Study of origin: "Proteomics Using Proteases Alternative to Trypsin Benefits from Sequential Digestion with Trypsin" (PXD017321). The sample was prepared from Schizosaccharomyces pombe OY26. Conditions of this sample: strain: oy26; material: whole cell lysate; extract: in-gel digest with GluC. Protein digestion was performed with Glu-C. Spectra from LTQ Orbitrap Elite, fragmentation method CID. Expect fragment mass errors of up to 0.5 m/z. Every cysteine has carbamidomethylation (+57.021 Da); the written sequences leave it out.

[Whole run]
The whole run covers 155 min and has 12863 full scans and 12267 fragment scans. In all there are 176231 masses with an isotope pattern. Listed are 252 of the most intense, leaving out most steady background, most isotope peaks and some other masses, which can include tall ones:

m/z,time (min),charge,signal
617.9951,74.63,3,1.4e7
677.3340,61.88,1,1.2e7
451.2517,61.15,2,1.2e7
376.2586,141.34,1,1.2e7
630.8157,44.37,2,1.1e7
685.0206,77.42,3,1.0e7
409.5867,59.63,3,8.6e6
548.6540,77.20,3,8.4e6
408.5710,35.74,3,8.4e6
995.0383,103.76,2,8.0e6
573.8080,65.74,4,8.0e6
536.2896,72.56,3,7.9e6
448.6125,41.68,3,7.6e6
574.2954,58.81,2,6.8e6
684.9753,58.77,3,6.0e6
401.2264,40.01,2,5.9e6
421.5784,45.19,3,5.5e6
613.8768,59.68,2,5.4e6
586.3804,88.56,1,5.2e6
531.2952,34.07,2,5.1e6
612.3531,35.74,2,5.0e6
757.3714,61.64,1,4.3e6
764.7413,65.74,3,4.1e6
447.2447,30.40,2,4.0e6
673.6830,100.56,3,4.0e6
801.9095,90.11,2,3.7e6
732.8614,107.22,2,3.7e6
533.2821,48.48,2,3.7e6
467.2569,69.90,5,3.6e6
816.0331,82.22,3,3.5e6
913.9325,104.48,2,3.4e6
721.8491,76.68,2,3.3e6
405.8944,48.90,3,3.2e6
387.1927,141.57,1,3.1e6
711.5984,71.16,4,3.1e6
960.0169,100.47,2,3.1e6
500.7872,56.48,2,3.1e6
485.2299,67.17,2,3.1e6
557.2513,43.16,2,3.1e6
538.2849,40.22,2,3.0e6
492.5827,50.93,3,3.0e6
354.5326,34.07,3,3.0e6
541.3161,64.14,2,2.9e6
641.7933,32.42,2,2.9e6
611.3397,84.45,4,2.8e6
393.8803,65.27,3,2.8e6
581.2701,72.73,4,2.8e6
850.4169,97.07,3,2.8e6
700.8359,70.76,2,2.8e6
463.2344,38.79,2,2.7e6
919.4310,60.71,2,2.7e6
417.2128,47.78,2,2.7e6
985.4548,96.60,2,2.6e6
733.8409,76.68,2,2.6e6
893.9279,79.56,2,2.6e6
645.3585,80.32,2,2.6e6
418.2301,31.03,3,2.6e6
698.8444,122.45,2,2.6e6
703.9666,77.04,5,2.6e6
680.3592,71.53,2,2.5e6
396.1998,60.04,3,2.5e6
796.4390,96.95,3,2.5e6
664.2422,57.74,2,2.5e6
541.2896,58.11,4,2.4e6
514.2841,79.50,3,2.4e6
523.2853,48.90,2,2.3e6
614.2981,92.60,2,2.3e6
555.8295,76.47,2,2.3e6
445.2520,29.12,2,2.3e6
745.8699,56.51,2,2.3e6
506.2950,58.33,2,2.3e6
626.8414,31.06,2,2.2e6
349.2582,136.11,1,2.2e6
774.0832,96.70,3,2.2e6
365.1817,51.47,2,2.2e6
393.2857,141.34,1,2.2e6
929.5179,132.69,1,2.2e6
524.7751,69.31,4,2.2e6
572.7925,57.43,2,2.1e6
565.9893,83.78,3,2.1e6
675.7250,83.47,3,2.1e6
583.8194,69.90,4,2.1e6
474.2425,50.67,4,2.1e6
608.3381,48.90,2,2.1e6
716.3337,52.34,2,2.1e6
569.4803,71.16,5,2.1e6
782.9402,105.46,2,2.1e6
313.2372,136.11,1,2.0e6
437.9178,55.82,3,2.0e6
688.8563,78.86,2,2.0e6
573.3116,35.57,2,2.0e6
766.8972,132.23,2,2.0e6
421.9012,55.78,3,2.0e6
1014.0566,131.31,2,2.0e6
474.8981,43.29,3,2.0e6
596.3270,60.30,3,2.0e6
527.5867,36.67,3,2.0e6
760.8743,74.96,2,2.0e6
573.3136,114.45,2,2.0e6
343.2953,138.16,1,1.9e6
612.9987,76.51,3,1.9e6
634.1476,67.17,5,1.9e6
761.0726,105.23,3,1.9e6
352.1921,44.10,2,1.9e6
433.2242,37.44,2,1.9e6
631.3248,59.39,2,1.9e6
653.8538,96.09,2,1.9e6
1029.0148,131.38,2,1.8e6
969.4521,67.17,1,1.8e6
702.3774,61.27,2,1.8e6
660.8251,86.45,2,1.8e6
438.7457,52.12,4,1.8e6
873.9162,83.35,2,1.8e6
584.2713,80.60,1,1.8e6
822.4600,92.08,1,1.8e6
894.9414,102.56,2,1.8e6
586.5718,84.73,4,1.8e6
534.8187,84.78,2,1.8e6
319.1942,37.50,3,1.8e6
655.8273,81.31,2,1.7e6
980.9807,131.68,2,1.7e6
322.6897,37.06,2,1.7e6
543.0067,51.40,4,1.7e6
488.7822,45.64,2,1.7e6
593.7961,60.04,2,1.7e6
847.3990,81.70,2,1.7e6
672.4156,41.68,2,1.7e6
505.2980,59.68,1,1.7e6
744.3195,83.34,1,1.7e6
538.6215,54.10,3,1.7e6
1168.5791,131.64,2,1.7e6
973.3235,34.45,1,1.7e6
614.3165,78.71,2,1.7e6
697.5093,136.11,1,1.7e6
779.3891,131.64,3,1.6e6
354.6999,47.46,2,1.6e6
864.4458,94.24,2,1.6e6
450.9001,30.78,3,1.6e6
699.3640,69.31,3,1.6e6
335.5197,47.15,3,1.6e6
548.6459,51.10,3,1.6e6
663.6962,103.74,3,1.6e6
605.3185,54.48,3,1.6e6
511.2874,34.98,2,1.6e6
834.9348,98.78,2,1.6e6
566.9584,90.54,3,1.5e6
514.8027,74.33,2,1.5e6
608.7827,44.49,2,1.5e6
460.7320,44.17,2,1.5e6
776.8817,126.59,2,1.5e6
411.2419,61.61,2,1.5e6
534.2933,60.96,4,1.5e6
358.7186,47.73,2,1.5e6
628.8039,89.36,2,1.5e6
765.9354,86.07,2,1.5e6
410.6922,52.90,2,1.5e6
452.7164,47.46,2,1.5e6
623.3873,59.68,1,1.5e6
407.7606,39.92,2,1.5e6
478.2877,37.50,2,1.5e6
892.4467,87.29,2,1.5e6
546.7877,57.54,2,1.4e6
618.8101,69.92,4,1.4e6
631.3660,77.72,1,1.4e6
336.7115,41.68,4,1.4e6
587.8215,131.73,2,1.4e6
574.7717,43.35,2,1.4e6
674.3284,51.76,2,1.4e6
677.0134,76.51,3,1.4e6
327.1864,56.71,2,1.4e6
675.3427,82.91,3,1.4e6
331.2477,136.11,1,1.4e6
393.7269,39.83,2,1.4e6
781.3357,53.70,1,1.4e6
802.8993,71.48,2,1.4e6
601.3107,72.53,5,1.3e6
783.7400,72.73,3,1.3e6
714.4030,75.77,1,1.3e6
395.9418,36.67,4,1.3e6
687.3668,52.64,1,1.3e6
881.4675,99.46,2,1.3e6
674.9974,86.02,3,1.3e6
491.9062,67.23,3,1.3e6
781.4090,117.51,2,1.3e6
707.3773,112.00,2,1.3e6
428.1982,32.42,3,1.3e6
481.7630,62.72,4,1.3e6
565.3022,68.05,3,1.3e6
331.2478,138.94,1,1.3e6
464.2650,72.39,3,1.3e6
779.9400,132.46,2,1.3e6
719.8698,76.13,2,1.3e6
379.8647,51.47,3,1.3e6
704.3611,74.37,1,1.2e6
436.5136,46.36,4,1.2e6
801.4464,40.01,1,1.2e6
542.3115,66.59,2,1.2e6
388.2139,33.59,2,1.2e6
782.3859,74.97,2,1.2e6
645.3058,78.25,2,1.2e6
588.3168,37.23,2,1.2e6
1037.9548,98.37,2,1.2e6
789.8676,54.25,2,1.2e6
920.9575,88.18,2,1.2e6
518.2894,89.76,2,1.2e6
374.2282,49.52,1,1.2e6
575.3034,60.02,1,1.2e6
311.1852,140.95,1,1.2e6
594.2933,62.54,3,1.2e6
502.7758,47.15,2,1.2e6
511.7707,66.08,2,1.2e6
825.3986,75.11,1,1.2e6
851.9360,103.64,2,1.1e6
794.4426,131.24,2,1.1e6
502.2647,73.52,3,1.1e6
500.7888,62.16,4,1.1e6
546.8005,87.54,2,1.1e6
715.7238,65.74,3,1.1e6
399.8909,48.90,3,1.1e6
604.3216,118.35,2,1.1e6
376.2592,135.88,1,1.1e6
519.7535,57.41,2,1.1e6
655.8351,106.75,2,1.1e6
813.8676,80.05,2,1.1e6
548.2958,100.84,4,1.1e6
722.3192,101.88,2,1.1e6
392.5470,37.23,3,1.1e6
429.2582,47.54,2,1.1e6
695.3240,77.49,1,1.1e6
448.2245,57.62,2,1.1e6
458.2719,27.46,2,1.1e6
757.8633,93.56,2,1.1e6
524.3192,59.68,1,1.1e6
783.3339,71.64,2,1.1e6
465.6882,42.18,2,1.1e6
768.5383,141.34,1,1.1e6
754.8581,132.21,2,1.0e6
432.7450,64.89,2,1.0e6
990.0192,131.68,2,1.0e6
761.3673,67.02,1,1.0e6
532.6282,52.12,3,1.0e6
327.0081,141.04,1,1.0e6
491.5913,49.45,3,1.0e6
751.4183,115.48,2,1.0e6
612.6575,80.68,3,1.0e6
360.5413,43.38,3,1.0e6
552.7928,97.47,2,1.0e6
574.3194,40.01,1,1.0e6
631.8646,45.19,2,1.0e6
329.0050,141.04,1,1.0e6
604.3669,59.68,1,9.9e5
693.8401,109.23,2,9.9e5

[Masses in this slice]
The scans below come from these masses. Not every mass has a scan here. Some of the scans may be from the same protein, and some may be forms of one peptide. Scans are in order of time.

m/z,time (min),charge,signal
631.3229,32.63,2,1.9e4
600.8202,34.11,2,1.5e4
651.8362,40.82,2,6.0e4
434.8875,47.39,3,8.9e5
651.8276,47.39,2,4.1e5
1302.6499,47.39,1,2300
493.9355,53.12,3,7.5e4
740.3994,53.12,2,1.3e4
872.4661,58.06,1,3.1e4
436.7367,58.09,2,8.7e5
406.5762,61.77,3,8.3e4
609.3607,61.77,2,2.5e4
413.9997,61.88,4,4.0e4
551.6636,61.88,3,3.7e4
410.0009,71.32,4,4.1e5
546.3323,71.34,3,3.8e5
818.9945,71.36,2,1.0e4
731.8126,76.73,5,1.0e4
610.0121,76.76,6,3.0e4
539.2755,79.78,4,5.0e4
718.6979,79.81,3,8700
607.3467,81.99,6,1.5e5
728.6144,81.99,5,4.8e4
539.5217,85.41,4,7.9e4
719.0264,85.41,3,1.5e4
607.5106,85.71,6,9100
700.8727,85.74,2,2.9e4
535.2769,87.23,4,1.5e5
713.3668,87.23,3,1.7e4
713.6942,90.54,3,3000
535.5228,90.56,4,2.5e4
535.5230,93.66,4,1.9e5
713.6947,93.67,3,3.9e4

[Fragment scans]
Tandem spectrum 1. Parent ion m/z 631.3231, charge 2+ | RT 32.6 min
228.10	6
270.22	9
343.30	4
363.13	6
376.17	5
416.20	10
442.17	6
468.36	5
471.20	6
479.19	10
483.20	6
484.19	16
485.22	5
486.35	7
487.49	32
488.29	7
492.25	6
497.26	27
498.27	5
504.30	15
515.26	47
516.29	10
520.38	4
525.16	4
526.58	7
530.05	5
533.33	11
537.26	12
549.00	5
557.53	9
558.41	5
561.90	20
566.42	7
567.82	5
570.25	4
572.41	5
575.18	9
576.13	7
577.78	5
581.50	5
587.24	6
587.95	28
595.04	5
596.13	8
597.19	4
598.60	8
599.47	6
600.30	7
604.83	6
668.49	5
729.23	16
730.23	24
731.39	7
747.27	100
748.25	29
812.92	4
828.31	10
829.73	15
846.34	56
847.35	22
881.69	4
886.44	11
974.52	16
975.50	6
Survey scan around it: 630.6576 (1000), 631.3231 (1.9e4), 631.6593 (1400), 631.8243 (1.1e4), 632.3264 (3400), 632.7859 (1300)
Explained peaks: 376.17 y4, 504.30 y5 +K, 575.18 y6 +A, 747.27 y8 +N[+0.9840]G, 846.34 y9 +V, 974.52 y10 +K, 487.49 y10(2+), 537.26 y11(2+) +V, 587.95 y12(2+) +T, 416.20 b4, 515.26 b5 +V, 886.44 b9, 729.23 y8-18, 730.23 y8-17, 828.31 y9-18, 270.22 b3-18, 497.26 b5-18, 516.29 b5 M+1, 731.39 y8-17 M+1, 748.25 y8 M+1, 847.35 y9 M+1, 975.50 y10 M+1
Leading candidate: STVKVN[+0.9840]GAKNGGE
Match confidence: 75%
Protein: Large ribosomal subunit protein eL6 (rpl6, P79071), if the peptide is right

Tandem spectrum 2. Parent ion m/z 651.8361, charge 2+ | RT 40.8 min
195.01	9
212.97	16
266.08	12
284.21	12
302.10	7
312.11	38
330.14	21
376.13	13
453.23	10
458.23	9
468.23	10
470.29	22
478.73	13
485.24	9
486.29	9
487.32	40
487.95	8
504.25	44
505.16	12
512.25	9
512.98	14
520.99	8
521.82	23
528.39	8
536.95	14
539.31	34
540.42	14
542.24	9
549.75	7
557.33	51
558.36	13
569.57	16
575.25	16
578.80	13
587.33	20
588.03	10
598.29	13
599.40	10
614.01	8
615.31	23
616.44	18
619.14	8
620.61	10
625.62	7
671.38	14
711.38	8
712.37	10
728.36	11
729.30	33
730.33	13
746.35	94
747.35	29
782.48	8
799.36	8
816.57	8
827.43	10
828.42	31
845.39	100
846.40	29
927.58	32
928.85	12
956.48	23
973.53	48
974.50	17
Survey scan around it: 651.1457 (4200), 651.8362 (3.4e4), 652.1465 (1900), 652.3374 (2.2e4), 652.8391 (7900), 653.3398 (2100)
Explained peaks: 376.13 y4, 504.25 y5 +K, 575.25 y6 +A, 746.35 y8 +NG, 845.39 y9 +V, 973.53 y10 +K, 487.32 y10(2+), 536.95 y11(2+) +V, 587.33 y12(2+) +T, 330.14 b3 +[+42.0106]-STV, 458.23 b4 +K, 557.33 b5 +V, 671.38 b6 +N, 728.36 b7 +G, 799.36 b8 +A, 927.58 b9 +K, 549.75 b11(2+) +NG, 615.31 y7-17, 729.30 y8-17, 827.43 y9-18, 828.42 y9-17, 956.48 y10-17, 312.11 b3-18, 539.31 b5-18, 711.38 b7-17, 782.48 b8-17, 302.10 a3, 505.16 y5 M+1, 540.42 b5-18 M+1, 558.36 b5 M+1, 730.33 y8-17 M+1, 747.35 y8 M+1, 846.40 y9 M+1, 974.50 y10 M+1
Leading candidate: [+42.0106]-STVKVNGAKNGGE
Match confidence: 99%
Protein: Large ribosomal subunit protein eL6 (rpl6, P79071)

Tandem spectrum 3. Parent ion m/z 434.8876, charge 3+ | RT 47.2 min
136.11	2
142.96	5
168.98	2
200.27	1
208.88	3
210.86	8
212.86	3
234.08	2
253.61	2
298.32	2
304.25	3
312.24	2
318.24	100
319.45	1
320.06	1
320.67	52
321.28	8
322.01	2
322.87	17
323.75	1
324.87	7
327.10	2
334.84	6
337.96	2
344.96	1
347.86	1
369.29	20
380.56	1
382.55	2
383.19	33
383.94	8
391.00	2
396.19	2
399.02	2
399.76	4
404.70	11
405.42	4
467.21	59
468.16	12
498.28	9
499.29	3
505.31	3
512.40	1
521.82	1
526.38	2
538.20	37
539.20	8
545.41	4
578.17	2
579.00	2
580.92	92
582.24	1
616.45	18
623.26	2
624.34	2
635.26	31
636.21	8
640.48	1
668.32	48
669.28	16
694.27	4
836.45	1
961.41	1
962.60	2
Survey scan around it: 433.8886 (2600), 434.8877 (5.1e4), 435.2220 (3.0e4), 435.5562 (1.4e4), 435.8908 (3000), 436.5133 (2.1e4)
Explained peaks: 304.25 y2 +RE, 467.21 y3 +Y, 538.20 y4 +A, 635.26 y5 +P, 318.24 y5(2+), 399.76 y6(2+) +Y, 961.41 y7 +Y, 545.41 y8(2+) +K, 580.92 y9(2+) +A, 616.45 y10(2+) +A, 142.96 b2 +AA, 505.31 b5 +AKY, 668.32 b6 +Y, 334.84 b6(2+), 383.19 b7(2+) +P, 578.17 b10(2+) +AYR, 468.16 y3 M+1, 539.20 y4 M+1, 636.21 y5 M+1, 669.28 b6 M+1
Leading candidate: AAAKYYPAYRE
Match confidence: 99%
Protein: Large ribosomal subunit protein eL6 (rpl6, P79071)

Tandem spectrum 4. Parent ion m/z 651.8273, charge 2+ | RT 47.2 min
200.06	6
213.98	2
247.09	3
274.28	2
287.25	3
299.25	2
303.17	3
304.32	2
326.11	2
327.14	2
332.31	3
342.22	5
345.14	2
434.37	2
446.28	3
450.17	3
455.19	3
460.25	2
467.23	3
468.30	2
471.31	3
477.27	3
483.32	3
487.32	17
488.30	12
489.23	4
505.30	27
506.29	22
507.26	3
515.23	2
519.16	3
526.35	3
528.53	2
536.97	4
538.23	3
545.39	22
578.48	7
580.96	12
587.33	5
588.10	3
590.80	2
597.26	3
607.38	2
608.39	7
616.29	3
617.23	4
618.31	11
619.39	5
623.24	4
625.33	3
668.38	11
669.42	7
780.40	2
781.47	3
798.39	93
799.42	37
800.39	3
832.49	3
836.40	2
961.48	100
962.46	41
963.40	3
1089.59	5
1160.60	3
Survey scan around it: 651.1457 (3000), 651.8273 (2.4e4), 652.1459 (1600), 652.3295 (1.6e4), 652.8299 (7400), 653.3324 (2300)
The same neutral mass as scan 3, in a different charge state and at about the same time. The peaks in common include scan 3's b5, b6, y3, y4, y7, y8(2+), y9(2+) and y10(2+).
Explained peaks: 467.23 y3 +YRE, 538.23 y4 +A, 798.39 y6 +YP, 961.48 y7 +Y, 1089.59 y8 +K, 545.39 y8(2+), 1160.60 y9 +A, 580.96 y9(2+), 616.29 y10(2+) +A, 342.22 b4, 505.30 b5 +Y, 668.38 b6 +Y, 836.40 b8 +PA, 287.25 y2-17, 450.17 y3-17, 617.23 y5-18, 618.31 y5-17, 780.40 y6-18, 781.47 y6-17, 487.32 b5-18, 477.27 a5, 619.39 y5-17 M+1, 799.42 y6 M+1, 962.46 y7 M+1
Leading candidate: AAAKYYPAYRE
Match confidence: 99%
Protein: Large ribosomal subunit protein eL6 (rpl6, P79071)

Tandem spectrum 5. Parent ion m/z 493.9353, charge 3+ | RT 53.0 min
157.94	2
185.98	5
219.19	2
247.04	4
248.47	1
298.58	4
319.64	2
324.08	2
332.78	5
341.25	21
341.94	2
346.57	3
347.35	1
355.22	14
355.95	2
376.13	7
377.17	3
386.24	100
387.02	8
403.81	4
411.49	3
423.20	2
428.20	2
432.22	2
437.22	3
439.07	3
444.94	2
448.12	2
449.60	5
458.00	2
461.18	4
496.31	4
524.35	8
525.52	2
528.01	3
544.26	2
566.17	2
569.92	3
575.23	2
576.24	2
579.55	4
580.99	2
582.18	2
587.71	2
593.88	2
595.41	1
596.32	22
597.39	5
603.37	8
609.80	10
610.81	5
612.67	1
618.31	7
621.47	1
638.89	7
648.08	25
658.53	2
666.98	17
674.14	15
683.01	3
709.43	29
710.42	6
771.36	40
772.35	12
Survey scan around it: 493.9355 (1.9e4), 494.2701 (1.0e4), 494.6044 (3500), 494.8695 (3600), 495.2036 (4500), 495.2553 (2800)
Explained peaks: 603.37 y5, 771.36 y7 +PA, 386.24 y7(2+), 648.08 y12(2+), 185.98 b2 +NA, 596.32 b6, 709.43 b7 +L, 355.22 b7(2+), 403.81 b8(2+) +P, 674.14 b13(2+) or y6, 597.39 b6 M+1, 710.42 b7 M+1, 772.35 y7 M+1
Leading candidate: NAPKNALPAERIAD
Match confidence: 99%
Protein: Large ribosomal subunit protein eL6 (rpl6, P79071)

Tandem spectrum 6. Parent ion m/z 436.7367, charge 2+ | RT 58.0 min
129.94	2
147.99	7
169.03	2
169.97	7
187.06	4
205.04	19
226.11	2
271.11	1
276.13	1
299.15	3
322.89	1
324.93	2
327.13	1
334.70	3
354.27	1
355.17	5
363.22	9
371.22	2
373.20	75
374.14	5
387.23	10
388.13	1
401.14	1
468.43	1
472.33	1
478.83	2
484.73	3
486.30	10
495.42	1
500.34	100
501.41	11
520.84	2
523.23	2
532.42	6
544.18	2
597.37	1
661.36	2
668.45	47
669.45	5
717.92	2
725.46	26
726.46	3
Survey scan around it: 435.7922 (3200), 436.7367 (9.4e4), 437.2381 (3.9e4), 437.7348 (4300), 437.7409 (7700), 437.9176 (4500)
Explained peaks: 147.99 y1 +E, 205.04 y2 +G, 373.20 y4 +PA, 486.30 y5 +L, 387.23 b3 +RMV, 500.34 b4 +L, 668.45 b6 +PA, 334.70 b6(2+), 725.46 b7 +G, 363.22 b7(2+), 187.06 y2-18, 355.17 y4-18, 374.14 y4 M+1, 388.13 b3 M+1, 501.41 b4 M+1, 669.45 b6 M+1, 726.46 b7 M+1
Leading candidate: RMVLPAGE
Match confidence: 99%
Protein: Large ribosomal subunit protein eL6 (rpl6, P79071)

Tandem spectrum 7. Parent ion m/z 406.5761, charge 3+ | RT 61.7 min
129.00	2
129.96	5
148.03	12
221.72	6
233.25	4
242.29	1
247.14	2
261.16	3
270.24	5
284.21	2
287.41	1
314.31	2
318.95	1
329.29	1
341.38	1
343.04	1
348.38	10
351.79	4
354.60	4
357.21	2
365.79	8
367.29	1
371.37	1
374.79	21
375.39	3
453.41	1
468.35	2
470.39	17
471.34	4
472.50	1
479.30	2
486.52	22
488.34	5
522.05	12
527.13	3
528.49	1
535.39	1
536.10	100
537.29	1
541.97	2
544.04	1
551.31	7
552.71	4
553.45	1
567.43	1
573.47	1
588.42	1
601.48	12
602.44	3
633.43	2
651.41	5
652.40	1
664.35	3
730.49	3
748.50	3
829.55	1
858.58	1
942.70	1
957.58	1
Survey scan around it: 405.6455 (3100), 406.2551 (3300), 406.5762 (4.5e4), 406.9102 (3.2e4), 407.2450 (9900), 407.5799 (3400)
Explained peaks: 148.03 y1 +E, 488.34 y4 +KIV, 651.41 y5 +Y, 748.50 y6 +P, 374.79 y6(2+), 552.71 y9(2+) +KEV, 470.39 b4, 284.21 b5(2+) +P, 730.49 b6 +Y, 858.58 b7 +K, 486.52 b8(2+) +I, 536.10 b9(2+) +V, 652.40 y5 M+1
Leading candidate: IKEVPYKIVE
Match confidence: 90%
Protein: Iron-sulfur cluster biogenesis chaperone, mitochondrial (ssc1, P22774)

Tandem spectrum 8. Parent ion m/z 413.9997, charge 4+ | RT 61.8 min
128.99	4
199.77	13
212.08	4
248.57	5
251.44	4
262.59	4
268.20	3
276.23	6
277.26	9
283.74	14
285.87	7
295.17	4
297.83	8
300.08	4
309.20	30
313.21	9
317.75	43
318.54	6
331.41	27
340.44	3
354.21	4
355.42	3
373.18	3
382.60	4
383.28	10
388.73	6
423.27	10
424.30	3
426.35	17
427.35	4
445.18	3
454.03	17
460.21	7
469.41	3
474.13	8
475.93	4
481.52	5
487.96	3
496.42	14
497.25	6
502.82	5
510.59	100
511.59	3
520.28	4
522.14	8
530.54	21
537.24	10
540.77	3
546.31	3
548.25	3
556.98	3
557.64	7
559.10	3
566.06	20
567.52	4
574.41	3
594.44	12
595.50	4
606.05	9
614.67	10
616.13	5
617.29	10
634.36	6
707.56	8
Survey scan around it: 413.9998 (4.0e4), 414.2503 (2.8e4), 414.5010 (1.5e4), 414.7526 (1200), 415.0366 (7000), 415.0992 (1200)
Explained peaks: 276.23 y2 +KE, 423.27 y3 +M[+15.9949], 537.24 y4 +N, 634.36 y5 +P, 317.75 y5(2+), 530.54 y9(2+), 566.06 y10(2+) +A, 614.67 y11(2+) +P, 313.21 b3 +AKL, 426.35 b4 +L, 594.44 b6 +PA, 707.56 b7 +I, 454.03 b9(2+) +KA, 510.59 b10(2+) +I, 520.28 y4-17, 617.29 y5-17, 424.30 y3 M+1, 427.35 b4 M+1, 595.50 b6 M+1
Leading candidate: AKLLPAIKAIPNM[+15.9949]KE
Match confidence: 99%
Protein: Large ribosomal subunit protein eL6 (rpl6, P79071)

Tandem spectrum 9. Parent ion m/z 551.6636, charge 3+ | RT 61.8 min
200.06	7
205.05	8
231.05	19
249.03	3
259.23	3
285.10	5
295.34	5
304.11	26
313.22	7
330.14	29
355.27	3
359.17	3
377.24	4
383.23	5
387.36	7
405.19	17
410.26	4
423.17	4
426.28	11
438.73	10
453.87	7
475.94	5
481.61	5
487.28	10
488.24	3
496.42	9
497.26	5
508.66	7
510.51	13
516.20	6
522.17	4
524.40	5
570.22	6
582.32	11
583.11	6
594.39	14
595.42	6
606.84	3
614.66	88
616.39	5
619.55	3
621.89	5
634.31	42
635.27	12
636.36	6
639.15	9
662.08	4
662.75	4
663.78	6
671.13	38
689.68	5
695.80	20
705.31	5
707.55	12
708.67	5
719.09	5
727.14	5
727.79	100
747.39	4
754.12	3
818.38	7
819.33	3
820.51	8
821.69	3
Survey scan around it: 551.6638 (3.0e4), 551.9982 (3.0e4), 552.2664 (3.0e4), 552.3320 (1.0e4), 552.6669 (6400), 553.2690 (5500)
Same neutral mass as scan 8, at another charge and at about the same time. The peaks in common include scan 8's b3, b4, b6, b7, b10(2+), y3, y5 and y11(2+).
Explained peaks: 423.17 y3 +M[+15.9949]KE, 634.31 y5 +PN, 747.39 y6 +I, 818.38 y7 +A, 614.66 y11(2+), 671.13 y12(2+) +L, 727.79 y13(2+) +L, 200.06 b2 +AK, 313.22 b3 +L, 426.28 b4 +L, 594.39 b6 +PA, 707.55 b7 +I, 510.51 b10(2+) +KAI, 405.19 y3-18, 595.42 b6 M+1, 635.27 y5 M+1, 708.67 b7 M+1, 819.33 y7 M+1
Leading candidate: AKLLPAIKAIPNM[+15.9949]KE
Match confidence: 99%
Protein: Large ribosomal subunit protein eL6 (rpl6, P79071)

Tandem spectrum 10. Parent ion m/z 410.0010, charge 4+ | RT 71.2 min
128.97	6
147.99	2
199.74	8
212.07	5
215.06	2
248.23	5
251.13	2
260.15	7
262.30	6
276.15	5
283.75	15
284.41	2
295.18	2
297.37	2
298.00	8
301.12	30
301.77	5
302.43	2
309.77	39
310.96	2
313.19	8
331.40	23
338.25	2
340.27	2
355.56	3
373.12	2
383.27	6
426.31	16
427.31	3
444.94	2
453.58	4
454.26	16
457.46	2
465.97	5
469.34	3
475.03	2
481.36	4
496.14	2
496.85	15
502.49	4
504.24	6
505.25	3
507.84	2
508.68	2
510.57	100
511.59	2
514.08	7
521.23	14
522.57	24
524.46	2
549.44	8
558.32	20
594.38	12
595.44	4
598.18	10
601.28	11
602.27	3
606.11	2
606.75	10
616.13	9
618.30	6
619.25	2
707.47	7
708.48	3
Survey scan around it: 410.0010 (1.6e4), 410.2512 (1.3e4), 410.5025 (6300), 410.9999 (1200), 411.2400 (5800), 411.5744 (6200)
Compared with scan 9, this peptide measures about 15.99 Da lighter. Recurring here: that scan's b3, b4, b6, b7 and b10(2+). Shifted by that mass: that scan's y5 to 618.30.
Explained peaks: 276.15 y2 +KE, 521.23 y4 +NM, 618.30 y5 +P, 309.77 y5(2+), 522.57 y9(2+), 313.19 b3 +AKL, 426.31 b4 +L, 594.38 b6 +PA, 298.00 b6(2+), 707.47 b7 +I, 454.26 b9(2+) +KA, 510.57 b10(2+) +I, 616.13 b12(2+) +PN, 504.24 y4-17, 601.28 y5-17, 295.18 b3-18, 606.75 y11(2+) or b12-18(2+), 427.31 b4 M+1, 595.44 b6 M+1, 602.27 y5-17 M+1, 619.25 y5 M+1, 708.48 b7 M+1
Leading candidate: AKLLPAIKAIPNMKE
Match confidence: 99%
Protein: Large ribosomal subunit protein eL6 (rpl6, P79071)

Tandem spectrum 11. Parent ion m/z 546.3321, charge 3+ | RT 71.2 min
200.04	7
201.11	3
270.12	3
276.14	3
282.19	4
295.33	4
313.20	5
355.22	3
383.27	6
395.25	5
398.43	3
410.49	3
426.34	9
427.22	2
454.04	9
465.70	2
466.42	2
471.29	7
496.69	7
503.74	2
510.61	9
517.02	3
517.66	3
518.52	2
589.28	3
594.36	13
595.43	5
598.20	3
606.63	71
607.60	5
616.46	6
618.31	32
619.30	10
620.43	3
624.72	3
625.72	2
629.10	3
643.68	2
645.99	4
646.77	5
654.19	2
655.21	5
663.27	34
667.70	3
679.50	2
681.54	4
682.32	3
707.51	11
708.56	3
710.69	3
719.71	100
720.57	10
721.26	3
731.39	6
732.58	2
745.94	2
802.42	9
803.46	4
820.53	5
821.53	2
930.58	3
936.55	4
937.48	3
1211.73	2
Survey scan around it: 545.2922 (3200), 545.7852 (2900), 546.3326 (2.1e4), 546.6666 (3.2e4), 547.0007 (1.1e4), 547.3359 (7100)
Same neutral mass as scan 10, at another charge and at about the same time. The peaks in common include that scan's b3, b4, b6, b7, b9(2+), b10(2+), y2 and y5.
Explained peaks: 276.14 y2 +KE, 618.31 y5 +PNM, 731.39 y6 +I, 802.42 y7 +A, 930.58 y8 +K, 465.70 y8(2+), 1211.73 y11 +PAI, 606.63 y11(2+), 663.27 y12(2+) +L, 719.71 y13(2+) +L, 313.20 b3 +AKL, 426.34 b4 +L, 594.36 b6 +PA, 707.51 b7 +I, 454.04 b9(2+) +KA, 510.61 b10(2+) +I, 681.54 b13(2+) +PNM, 427.22 b4 M+1, 595.43 b6 M+1, 619.30 y5 M+1, 708.56 b7 M+1, 732.58 y6 M+1, 803.46 y7 M+1
Leading candidate: AKLLPAIKAIPNMKE
Match confidence: 99%
Protein: Large ribosomal subunit protein eL6 (rpl6, P79071)

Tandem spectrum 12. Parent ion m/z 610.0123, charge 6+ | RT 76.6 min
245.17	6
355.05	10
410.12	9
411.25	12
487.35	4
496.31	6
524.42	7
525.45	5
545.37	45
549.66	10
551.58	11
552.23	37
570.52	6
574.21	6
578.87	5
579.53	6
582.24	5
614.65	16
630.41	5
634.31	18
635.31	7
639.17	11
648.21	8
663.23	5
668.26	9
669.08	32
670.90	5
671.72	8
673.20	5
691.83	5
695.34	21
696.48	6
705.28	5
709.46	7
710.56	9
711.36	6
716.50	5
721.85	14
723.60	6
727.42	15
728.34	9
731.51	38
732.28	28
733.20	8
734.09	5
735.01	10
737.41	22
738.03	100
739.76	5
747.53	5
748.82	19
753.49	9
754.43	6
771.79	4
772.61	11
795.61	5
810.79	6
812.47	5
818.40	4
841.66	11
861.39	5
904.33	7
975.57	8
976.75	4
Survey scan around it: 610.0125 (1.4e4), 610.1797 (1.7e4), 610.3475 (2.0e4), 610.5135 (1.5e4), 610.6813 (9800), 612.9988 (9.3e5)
Relative to scan 9, this peptide measures about 2002.06 Da heavier. Shared peaks include that scan's y5, y6, y7, y11(2+) and y13(2+).
Explained peaks: 634.31 y5, 747.53 y6 +I, 818.40 y7 +A, 614.65 y11(2+), 727.42 y13(2+) +LL, 411.25 b4, 709.46 b7 +NAL, 731.51 b14(2+), 735.01 b21(3+), 772.61 b22(3+) +L, 635.31 y5 M+1
Leading candidate: NAPKNALPAERIADQKAVDAKLLPAIKAIPNM[+15.9949]KE
Match confidence: 90%
Protein: Large ribosomal subunit protein eL6 (rpl6, P79071)

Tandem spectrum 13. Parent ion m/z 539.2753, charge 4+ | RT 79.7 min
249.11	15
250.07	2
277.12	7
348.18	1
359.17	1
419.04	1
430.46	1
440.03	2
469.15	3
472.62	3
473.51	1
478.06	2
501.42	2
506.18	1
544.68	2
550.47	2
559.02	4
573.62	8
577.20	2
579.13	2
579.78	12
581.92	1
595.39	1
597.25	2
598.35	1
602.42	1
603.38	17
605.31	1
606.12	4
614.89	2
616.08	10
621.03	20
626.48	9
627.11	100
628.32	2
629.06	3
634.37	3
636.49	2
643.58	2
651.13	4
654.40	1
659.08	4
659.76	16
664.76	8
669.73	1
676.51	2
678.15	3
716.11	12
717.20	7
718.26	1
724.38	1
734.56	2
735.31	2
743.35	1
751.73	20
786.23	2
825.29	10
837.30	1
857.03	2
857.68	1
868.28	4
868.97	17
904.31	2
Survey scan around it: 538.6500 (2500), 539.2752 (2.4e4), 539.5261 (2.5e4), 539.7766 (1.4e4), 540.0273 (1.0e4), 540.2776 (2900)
Explained peaks: 559.02 y9(2+), 616.08 y10(2+) +N, 659.76 y11(2+) +S, 716.11 y12(2+) +L, 751.73 y13(2+) +A, 825.29 y14(2+) +F, 868.28 y15(2+) +S, 603.38 y16(3+) +A, 627.11 y17(3+) +A, 664.76 y18(3+) +L, 249.11 a2, 573.62 y15-18(3+) or y15-17(3+)
Leading candidate: YLAASFALSNGDRPHLM[+15.9949]KF
Match confidence: 98%
Protein: Large ribosomal subunit protein eL6 (rpl6, P79071)

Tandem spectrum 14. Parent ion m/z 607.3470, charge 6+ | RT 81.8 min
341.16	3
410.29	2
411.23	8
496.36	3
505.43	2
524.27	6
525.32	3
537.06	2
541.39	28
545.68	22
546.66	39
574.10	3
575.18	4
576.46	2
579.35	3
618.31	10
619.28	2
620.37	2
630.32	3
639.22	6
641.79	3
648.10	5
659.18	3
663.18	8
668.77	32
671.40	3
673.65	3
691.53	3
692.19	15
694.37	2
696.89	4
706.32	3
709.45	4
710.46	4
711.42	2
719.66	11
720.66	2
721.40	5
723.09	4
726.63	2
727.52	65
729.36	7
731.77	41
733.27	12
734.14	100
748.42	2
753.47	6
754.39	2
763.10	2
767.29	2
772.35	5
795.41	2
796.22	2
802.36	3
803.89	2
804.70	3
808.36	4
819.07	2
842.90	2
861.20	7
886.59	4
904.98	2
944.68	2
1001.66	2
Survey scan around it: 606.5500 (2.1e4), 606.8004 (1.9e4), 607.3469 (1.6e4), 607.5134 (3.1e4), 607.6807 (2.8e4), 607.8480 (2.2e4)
Relative to scan 12, this peptide measures about 15.99 Da lighter. The peaks in common include that scan's b4, b7 and b14(2+). Shifted by that mass, divided by the ion's charge: that scan's y5 to 618.31, y7 to 802.36, y13(2+) to 719.66.
Explained peaks: 618.31 y5, 802.36 y7 +AI, 663.18 y12(2+), 719.66 y13(2+) +L, 411.23 b4, 709.45 b7 +NAL, 731.77 b14(2+), 668.77 b19(3+), 692.19 b20(3+) +A, 619.28 y5 M+1
Leading candidate: NAPKNALPAERIADQKAVDAKLLPAIKAIPNMKE
Match confidence: 90%
Protein: Large ribosomal subunit protein eL6 (rpl6, P79071)

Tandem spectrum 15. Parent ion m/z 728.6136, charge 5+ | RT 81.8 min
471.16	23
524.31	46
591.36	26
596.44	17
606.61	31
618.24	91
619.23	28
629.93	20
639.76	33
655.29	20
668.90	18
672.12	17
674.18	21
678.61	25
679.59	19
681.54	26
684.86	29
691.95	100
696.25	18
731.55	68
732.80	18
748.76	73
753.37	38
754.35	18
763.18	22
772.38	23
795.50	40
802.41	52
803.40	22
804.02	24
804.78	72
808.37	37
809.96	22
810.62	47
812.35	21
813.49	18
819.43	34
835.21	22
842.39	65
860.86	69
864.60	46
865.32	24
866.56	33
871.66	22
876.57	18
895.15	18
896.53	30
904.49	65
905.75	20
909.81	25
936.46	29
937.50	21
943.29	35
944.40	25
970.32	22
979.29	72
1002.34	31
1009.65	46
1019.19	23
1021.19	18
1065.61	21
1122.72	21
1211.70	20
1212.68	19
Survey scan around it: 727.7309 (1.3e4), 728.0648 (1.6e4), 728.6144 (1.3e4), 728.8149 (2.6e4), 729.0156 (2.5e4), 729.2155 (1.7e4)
Relative to scan 11, the neutral mass is about 2002.06 Da heavier. The peaks in common include scan 11's y5, y7 and y11.
Explained peaks: 618.24 y5, 802.41 y7 +AI, 1211.70 y11, 876.57 y16(2+), 596.44 b6, 674.18 b13(2+), 795.50 b15(2+) +DQ, 895.15 b17(2+) +KA, 1002.34 b19(2+) +VD, 731.55 y6 or b14(2+), 619.23 y5 M+1, 803.40 y7 M+1, 1212.68 y11 M+1
Leading candidate: NAPKNALPAERIADQKAVDAKLLPAIKAIPNMKE
Match confidence: 90%
Protein: Large ribosomal subunit protein eL6 (rpl6, P79071)

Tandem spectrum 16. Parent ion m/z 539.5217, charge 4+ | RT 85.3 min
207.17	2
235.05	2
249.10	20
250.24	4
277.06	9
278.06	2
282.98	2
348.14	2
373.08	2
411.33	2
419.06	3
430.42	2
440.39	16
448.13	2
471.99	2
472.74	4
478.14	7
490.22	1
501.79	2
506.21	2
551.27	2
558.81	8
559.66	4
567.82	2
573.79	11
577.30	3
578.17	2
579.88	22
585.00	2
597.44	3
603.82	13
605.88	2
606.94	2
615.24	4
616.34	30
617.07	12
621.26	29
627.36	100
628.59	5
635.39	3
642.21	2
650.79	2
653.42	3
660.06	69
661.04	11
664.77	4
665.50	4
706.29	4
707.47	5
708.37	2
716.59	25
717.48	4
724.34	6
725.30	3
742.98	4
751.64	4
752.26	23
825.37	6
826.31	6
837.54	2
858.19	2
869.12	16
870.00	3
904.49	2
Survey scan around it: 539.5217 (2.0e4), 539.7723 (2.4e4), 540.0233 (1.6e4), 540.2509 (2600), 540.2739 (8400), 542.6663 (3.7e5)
Compared with scan 13, the neutral mass is about 0.99 Da heavier. Recurring here: that scan's y9(2+), y10(2+), y11(2+), y12(2+), y14(2+) and y17(3+).
Explained peaks: 558.81 y9(2+), 616.34 y10(2+) +N[+0.9840], 660.06 y11(2+) +S, 440.39 y11(3+), 716.59 y12(2+) +L, 752.26 y13(2+) +A, 825.37 y14(2+) +F, 869.12 y15(2+) +S, 579.88 y15(3+), 627.36 y17(3+) +AA, 277.06 b2 +YL, 348.14 b3 +A, 653.42 b6 +ASF, 724.34 b7 +A, 837.54 b8 +L, 573.79 y15-18(3+), 635.39 b6-18, 706.29 b7-18, 249.10 a2, 725.30 b7 M+1
Leading candidate: YLAASFALSN[+0.9840]GDRPHLM[+15.9949]KF
Match confidence: 95%
Protein: Large ribosomal subunit protein eL6 (rpl6, P79071)

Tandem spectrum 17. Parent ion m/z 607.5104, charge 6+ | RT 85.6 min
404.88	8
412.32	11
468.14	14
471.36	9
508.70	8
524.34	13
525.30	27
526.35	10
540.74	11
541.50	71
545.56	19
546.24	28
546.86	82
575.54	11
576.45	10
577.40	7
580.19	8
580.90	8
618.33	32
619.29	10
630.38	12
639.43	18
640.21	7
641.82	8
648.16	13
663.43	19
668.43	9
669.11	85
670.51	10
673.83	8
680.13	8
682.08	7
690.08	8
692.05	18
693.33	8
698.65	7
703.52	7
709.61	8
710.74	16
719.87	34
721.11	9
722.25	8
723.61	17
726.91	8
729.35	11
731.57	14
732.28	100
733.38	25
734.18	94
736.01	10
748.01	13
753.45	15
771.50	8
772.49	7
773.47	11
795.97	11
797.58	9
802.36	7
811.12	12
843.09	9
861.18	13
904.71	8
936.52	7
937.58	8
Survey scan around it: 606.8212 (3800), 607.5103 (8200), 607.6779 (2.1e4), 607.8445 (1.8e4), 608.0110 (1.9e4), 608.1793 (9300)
Compared with scan 14, this peptide measures about 0.98 Da heavier. Shared peaks include that scan's b19(3+), y5 and y13(2+).
Explained peaks: 618.33 y5, 731.57 y6 +I, 719.87 y13(2+), 412.32 b4, 732.28 b14(2+), 669.11 b19(3+), 619.29 y5 M+1
Leading candidate: N[+0.9840]APKNALPAERIADQKAVDAKLLPAIKAIPNMKE
Match confidence: 50%
Alternative assignments: NAPKN[+0.9840]ALPAERIADQKAVDAKLLPAIKAIPNMKE, 20%; NAPKNALPAERIADQKAVDAKLLPAIKAIPN[+0.9840]MKE, 5%
The doubt is over which residue is modified.
Protein: Large ribosomal subunit protein eL6 (rpl6, P79071), if the peptide is right

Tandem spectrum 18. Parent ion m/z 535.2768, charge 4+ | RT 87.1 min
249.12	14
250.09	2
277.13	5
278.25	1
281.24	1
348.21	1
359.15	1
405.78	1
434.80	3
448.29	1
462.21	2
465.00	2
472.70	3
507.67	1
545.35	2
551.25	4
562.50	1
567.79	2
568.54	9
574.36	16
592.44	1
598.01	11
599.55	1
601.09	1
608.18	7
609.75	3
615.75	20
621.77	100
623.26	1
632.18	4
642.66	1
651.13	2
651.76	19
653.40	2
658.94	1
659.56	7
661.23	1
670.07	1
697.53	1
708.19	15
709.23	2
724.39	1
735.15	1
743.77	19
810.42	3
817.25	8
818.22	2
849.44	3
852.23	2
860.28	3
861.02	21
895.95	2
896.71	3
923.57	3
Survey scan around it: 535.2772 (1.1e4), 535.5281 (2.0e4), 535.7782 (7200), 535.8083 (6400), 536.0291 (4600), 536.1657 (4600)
Relative to scan 13, the neutral mass is about 15.99 Da lighter. Moved by the same mass, divided by the ion's charge: that scan's y10(2+) to 608.18, y11(2+) to 651.76, y12(2+) to 708.19, y13(2+) to 743.77, y14(2+) to 817.25.
Explained peaks: 608.18 y10(2+), 651.76 y11(2+) +S, 434.80 y11(3+), 708.19 y12(2+) +L, 743.77 y13(2+) +A, 817.25 y14(2+) +F, 574.36 y15(3+) +S, 598.01 y16(3+) +A, 621.77 y17(3+) +A, 249.12 a2
Leading candidate: YLAASFALSNGDRPHLMKF
Match confidence: 99%
Protein: Large ribosomal subunit protein eL6 (rpl6, P79071)

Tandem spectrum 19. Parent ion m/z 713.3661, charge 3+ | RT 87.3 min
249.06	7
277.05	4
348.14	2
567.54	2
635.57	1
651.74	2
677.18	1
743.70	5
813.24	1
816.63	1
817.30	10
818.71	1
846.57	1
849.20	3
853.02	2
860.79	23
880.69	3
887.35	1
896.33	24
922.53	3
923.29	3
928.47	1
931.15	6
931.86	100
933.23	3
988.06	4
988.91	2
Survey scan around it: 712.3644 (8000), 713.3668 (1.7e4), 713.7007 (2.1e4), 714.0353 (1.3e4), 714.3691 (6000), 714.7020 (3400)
Same neutral mass as scan 18, in a different charge state and at about the same time. The peaks in common include scan 18's y11(2+), y13(2+) and y14(2+).
Explained peaks: 651.74 y11(2+), 743.70 y13(2+) +AL, 817.30 y14(2+) +F, 860.79 y15(2+) +S, 896.33 y16(2+) +A, 931.86 y17(2+) +A, 988.06 y18(2+) +L, 348.14 b3 +YLA, 922.53 y17-18(2+), 249.06 a2
Leading candidate: YLAASFALSNGDRPHLMKF
Match confidence: 99%
Protein: Large ribosomal subunit protein eL6 (rpl6, P79071)

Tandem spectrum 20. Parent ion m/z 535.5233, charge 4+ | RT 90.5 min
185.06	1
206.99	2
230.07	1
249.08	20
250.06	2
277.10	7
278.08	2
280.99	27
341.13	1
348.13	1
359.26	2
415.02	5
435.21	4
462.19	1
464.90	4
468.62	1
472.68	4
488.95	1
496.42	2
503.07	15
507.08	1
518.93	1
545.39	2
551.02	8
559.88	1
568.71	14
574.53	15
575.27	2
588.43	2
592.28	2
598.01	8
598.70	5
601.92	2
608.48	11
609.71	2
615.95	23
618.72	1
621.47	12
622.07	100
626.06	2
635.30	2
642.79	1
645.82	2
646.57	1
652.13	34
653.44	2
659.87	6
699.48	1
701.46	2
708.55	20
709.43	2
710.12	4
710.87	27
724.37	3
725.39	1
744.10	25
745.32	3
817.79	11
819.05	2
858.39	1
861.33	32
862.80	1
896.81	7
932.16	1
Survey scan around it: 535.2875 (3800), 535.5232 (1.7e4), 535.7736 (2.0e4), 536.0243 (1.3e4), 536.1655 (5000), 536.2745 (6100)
Against scan 18, this peptide measures about 0.99 Da heavier. Recurring here: scan 18's y10(2+), y11(2+), y11(3+), y12(2+), y13(2+), y15(3+) and y17(3+).
Explained peaks: 464.90 y7(2+), 551.02 y9(2+) +GD, 608.48 y10(2+) +N[+0.9840], 652.13 y11(2+) +S, 435.21 y11(3+), 708.55 y12(2+) +L, 472.68 y12(3+), 744.10 y13(2+) +A, 817.79 y14(2+) +F, 545.39 y14(3+), 861.33 y15(2+) +S, 574.53 y15(3+), 622.07 y17(3+) +AA, 653.44 b6, 724.37 b7 +A, 249.08 a2, 725.39 b7 M+1
Leading candidate: YLAASFALSN[+0.9840]GDRPHLMKF
Match confidence: 90%
Protein: Large ribosomal subunit protein eL6 (rpl6, P79071)

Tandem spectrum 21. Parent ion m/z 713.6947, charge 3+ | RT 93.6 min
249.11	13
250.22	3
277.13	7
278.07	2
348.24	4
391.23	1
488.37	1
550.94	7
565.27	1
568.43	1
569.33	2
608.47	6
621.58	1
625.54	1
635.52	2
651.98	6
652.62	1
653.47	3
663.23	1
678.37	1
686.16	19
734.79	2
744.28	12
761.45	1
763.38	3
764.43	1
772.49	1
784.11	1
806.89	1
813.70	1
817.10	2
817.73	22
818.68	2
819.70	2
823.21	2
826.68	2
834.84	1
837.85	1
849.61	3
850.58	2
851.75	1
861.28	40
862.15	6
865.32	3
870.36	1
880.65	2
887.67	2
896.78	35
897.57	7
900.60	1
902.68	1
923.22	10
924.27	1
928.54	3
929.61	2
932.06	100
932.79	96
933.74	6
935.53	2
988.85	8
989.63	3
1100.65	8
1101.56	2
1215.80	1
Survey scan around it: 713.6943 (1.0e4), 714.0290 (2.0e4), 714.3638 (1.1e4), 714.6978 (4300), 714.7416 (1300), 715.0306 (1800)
Same neutral mass as scan 20, in a different charge state, but 3 min later. The peaks in common include that scan's y9(2+), y10(2+), y11(2+), y13(2+), y14(2+) and y15(2+).
Explained peaks: 928.54 y7, 1100.65 y9 +GD, 550.94 y9(2+), 608.47 y10(2+) +N[+0.9840], 651.98 y11(2+) +S, 744.28 y13(2+) +AL, 817.73 y14(2+) +F, 861.28 y15(2+) +S, 896.78 y16(2+) +A, 932.06 y17(2+) +A, 348.24 b3 +YLA, 887.67 y16-18(2+), 249.11 a2, 923.22 y17-18(2+) or b17(2+), 929.61 y7 M+1, 1101.56 y9 M+1
Leading candidate: YLAASFALSN[+0.9840]GDRPHLMKF
Match confidence: 95%
Protein: Large ribosomal subunit protein eL6 (rpl6, P79071)

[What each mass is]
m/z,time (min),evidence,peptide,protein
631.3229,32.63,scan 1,STVKVN[+0.9840]GAKNGGE (uncertain),"rpl6, if the peptide is right"
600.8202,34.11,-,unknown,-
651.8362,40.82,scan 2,[+42.0106]-STVKVNGAKNGGE,rpl6
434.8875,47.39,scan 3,AAAKYYPAYRE,rpl6
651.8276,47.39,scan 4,AAAKYYPAYRE,rpl6
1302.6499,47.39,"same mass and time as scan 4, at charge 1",AAAKYYPAYRE,rpl6
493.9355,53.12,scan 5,NAPKNALPAERIAD,rpl6
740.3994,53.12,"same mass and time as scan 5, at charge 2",NAPKNALPAERIAD,rpl6
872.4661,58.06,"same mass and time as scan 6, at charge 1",RMVLPAGE,rpl6
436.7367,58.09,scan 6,RMVLPAGE,rpl6
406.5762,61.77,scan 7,IKEVPYKIVE,ssc1
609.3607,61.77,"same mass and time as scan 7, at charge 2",IKEVPYKIVE,ssc1
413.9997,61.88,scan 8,AKLLPAIKAIPNM[+15.9949]KE,rpl6
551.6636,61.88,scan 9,AKLLPAIKAIPNM[+15.9949]KE,rpl6
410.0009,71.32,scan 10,AKLLPAIKAIPNMKE,rpl6
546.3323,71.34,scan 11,AKLLPAIKAIPNMKE,rpl6
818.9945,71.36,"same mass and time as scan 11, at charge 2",AKLLPAIKAIPNMKE,rpl6
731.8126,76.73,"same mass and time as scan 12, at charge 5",NAPKNALPAERIADQKAVDAKLLPAIKAIPNM[+15.9949]KE,rpl6
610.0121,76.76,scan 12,NAPKNALPAERIADQKAVDAKLLPAIKAIPNM[+15.9949]KE,rpl6
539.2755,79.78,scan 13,YLAASFALSNGDRPHLM[+15.9949]KF,rpl6
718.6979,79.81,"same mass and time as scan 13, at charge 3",YLAASFALSNGDRPHLM[+15.9949]KF,rpl6
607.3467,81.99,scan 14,NAPKNALPAERIADQKAVDAKLLPAIKAIPNMKE,rpl6
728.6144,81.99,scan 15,NAPKNALPAERIADQKAVDAKLLPAIKAIPNMKE,rpl6
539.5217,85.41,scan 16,YLAASFALSN[+0.9840]GDRPHLM[+15.9949]KF,rpl6
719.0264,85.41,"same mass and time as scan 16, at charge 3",YLAASFALSN[+0.9840]GDRPHLM[+15.9949]KF,rpl6
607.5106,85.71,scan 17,N[+0.9840]APKNALPAERIADQKAVDAKLLPAIKAIPNMKE (uncertain),"rpl6, if the peptide is right"
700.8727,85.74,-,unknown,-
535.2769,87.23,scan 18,YLAASFALSNGDRPHLMKF,rpl6
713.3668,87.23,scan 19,YLAASFALSNGDRPHLMKF,rpl6
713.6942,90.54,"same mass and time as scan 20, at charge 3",YLAASFALSN[+0.9840]GDRPHLMKF,rpl6
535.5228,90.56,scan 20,YLAASFALSN[+0.9840]GDRPHLMKF,rpl6
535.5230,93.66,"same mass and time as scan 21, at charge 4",YLAASFALSN[+0.9840]GDRPHLMKF,rpl6
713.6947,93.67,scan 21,YLAASFALSN[+0.9840]GDRPHLMKF,rpl6

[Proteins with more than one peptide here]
- Scans 2, 3, 4, 5, 6, 8, 9, 10, 11, 12, 13, 14, 15, 16, 18, 19, 20 and 21: 7 peptides of Large ribosomal subunit protein eL6 (rpl6, P79071). These scans cover residues 2-33 and 143-195 of its 195 residues. Scans 1 and 17 may belong here too.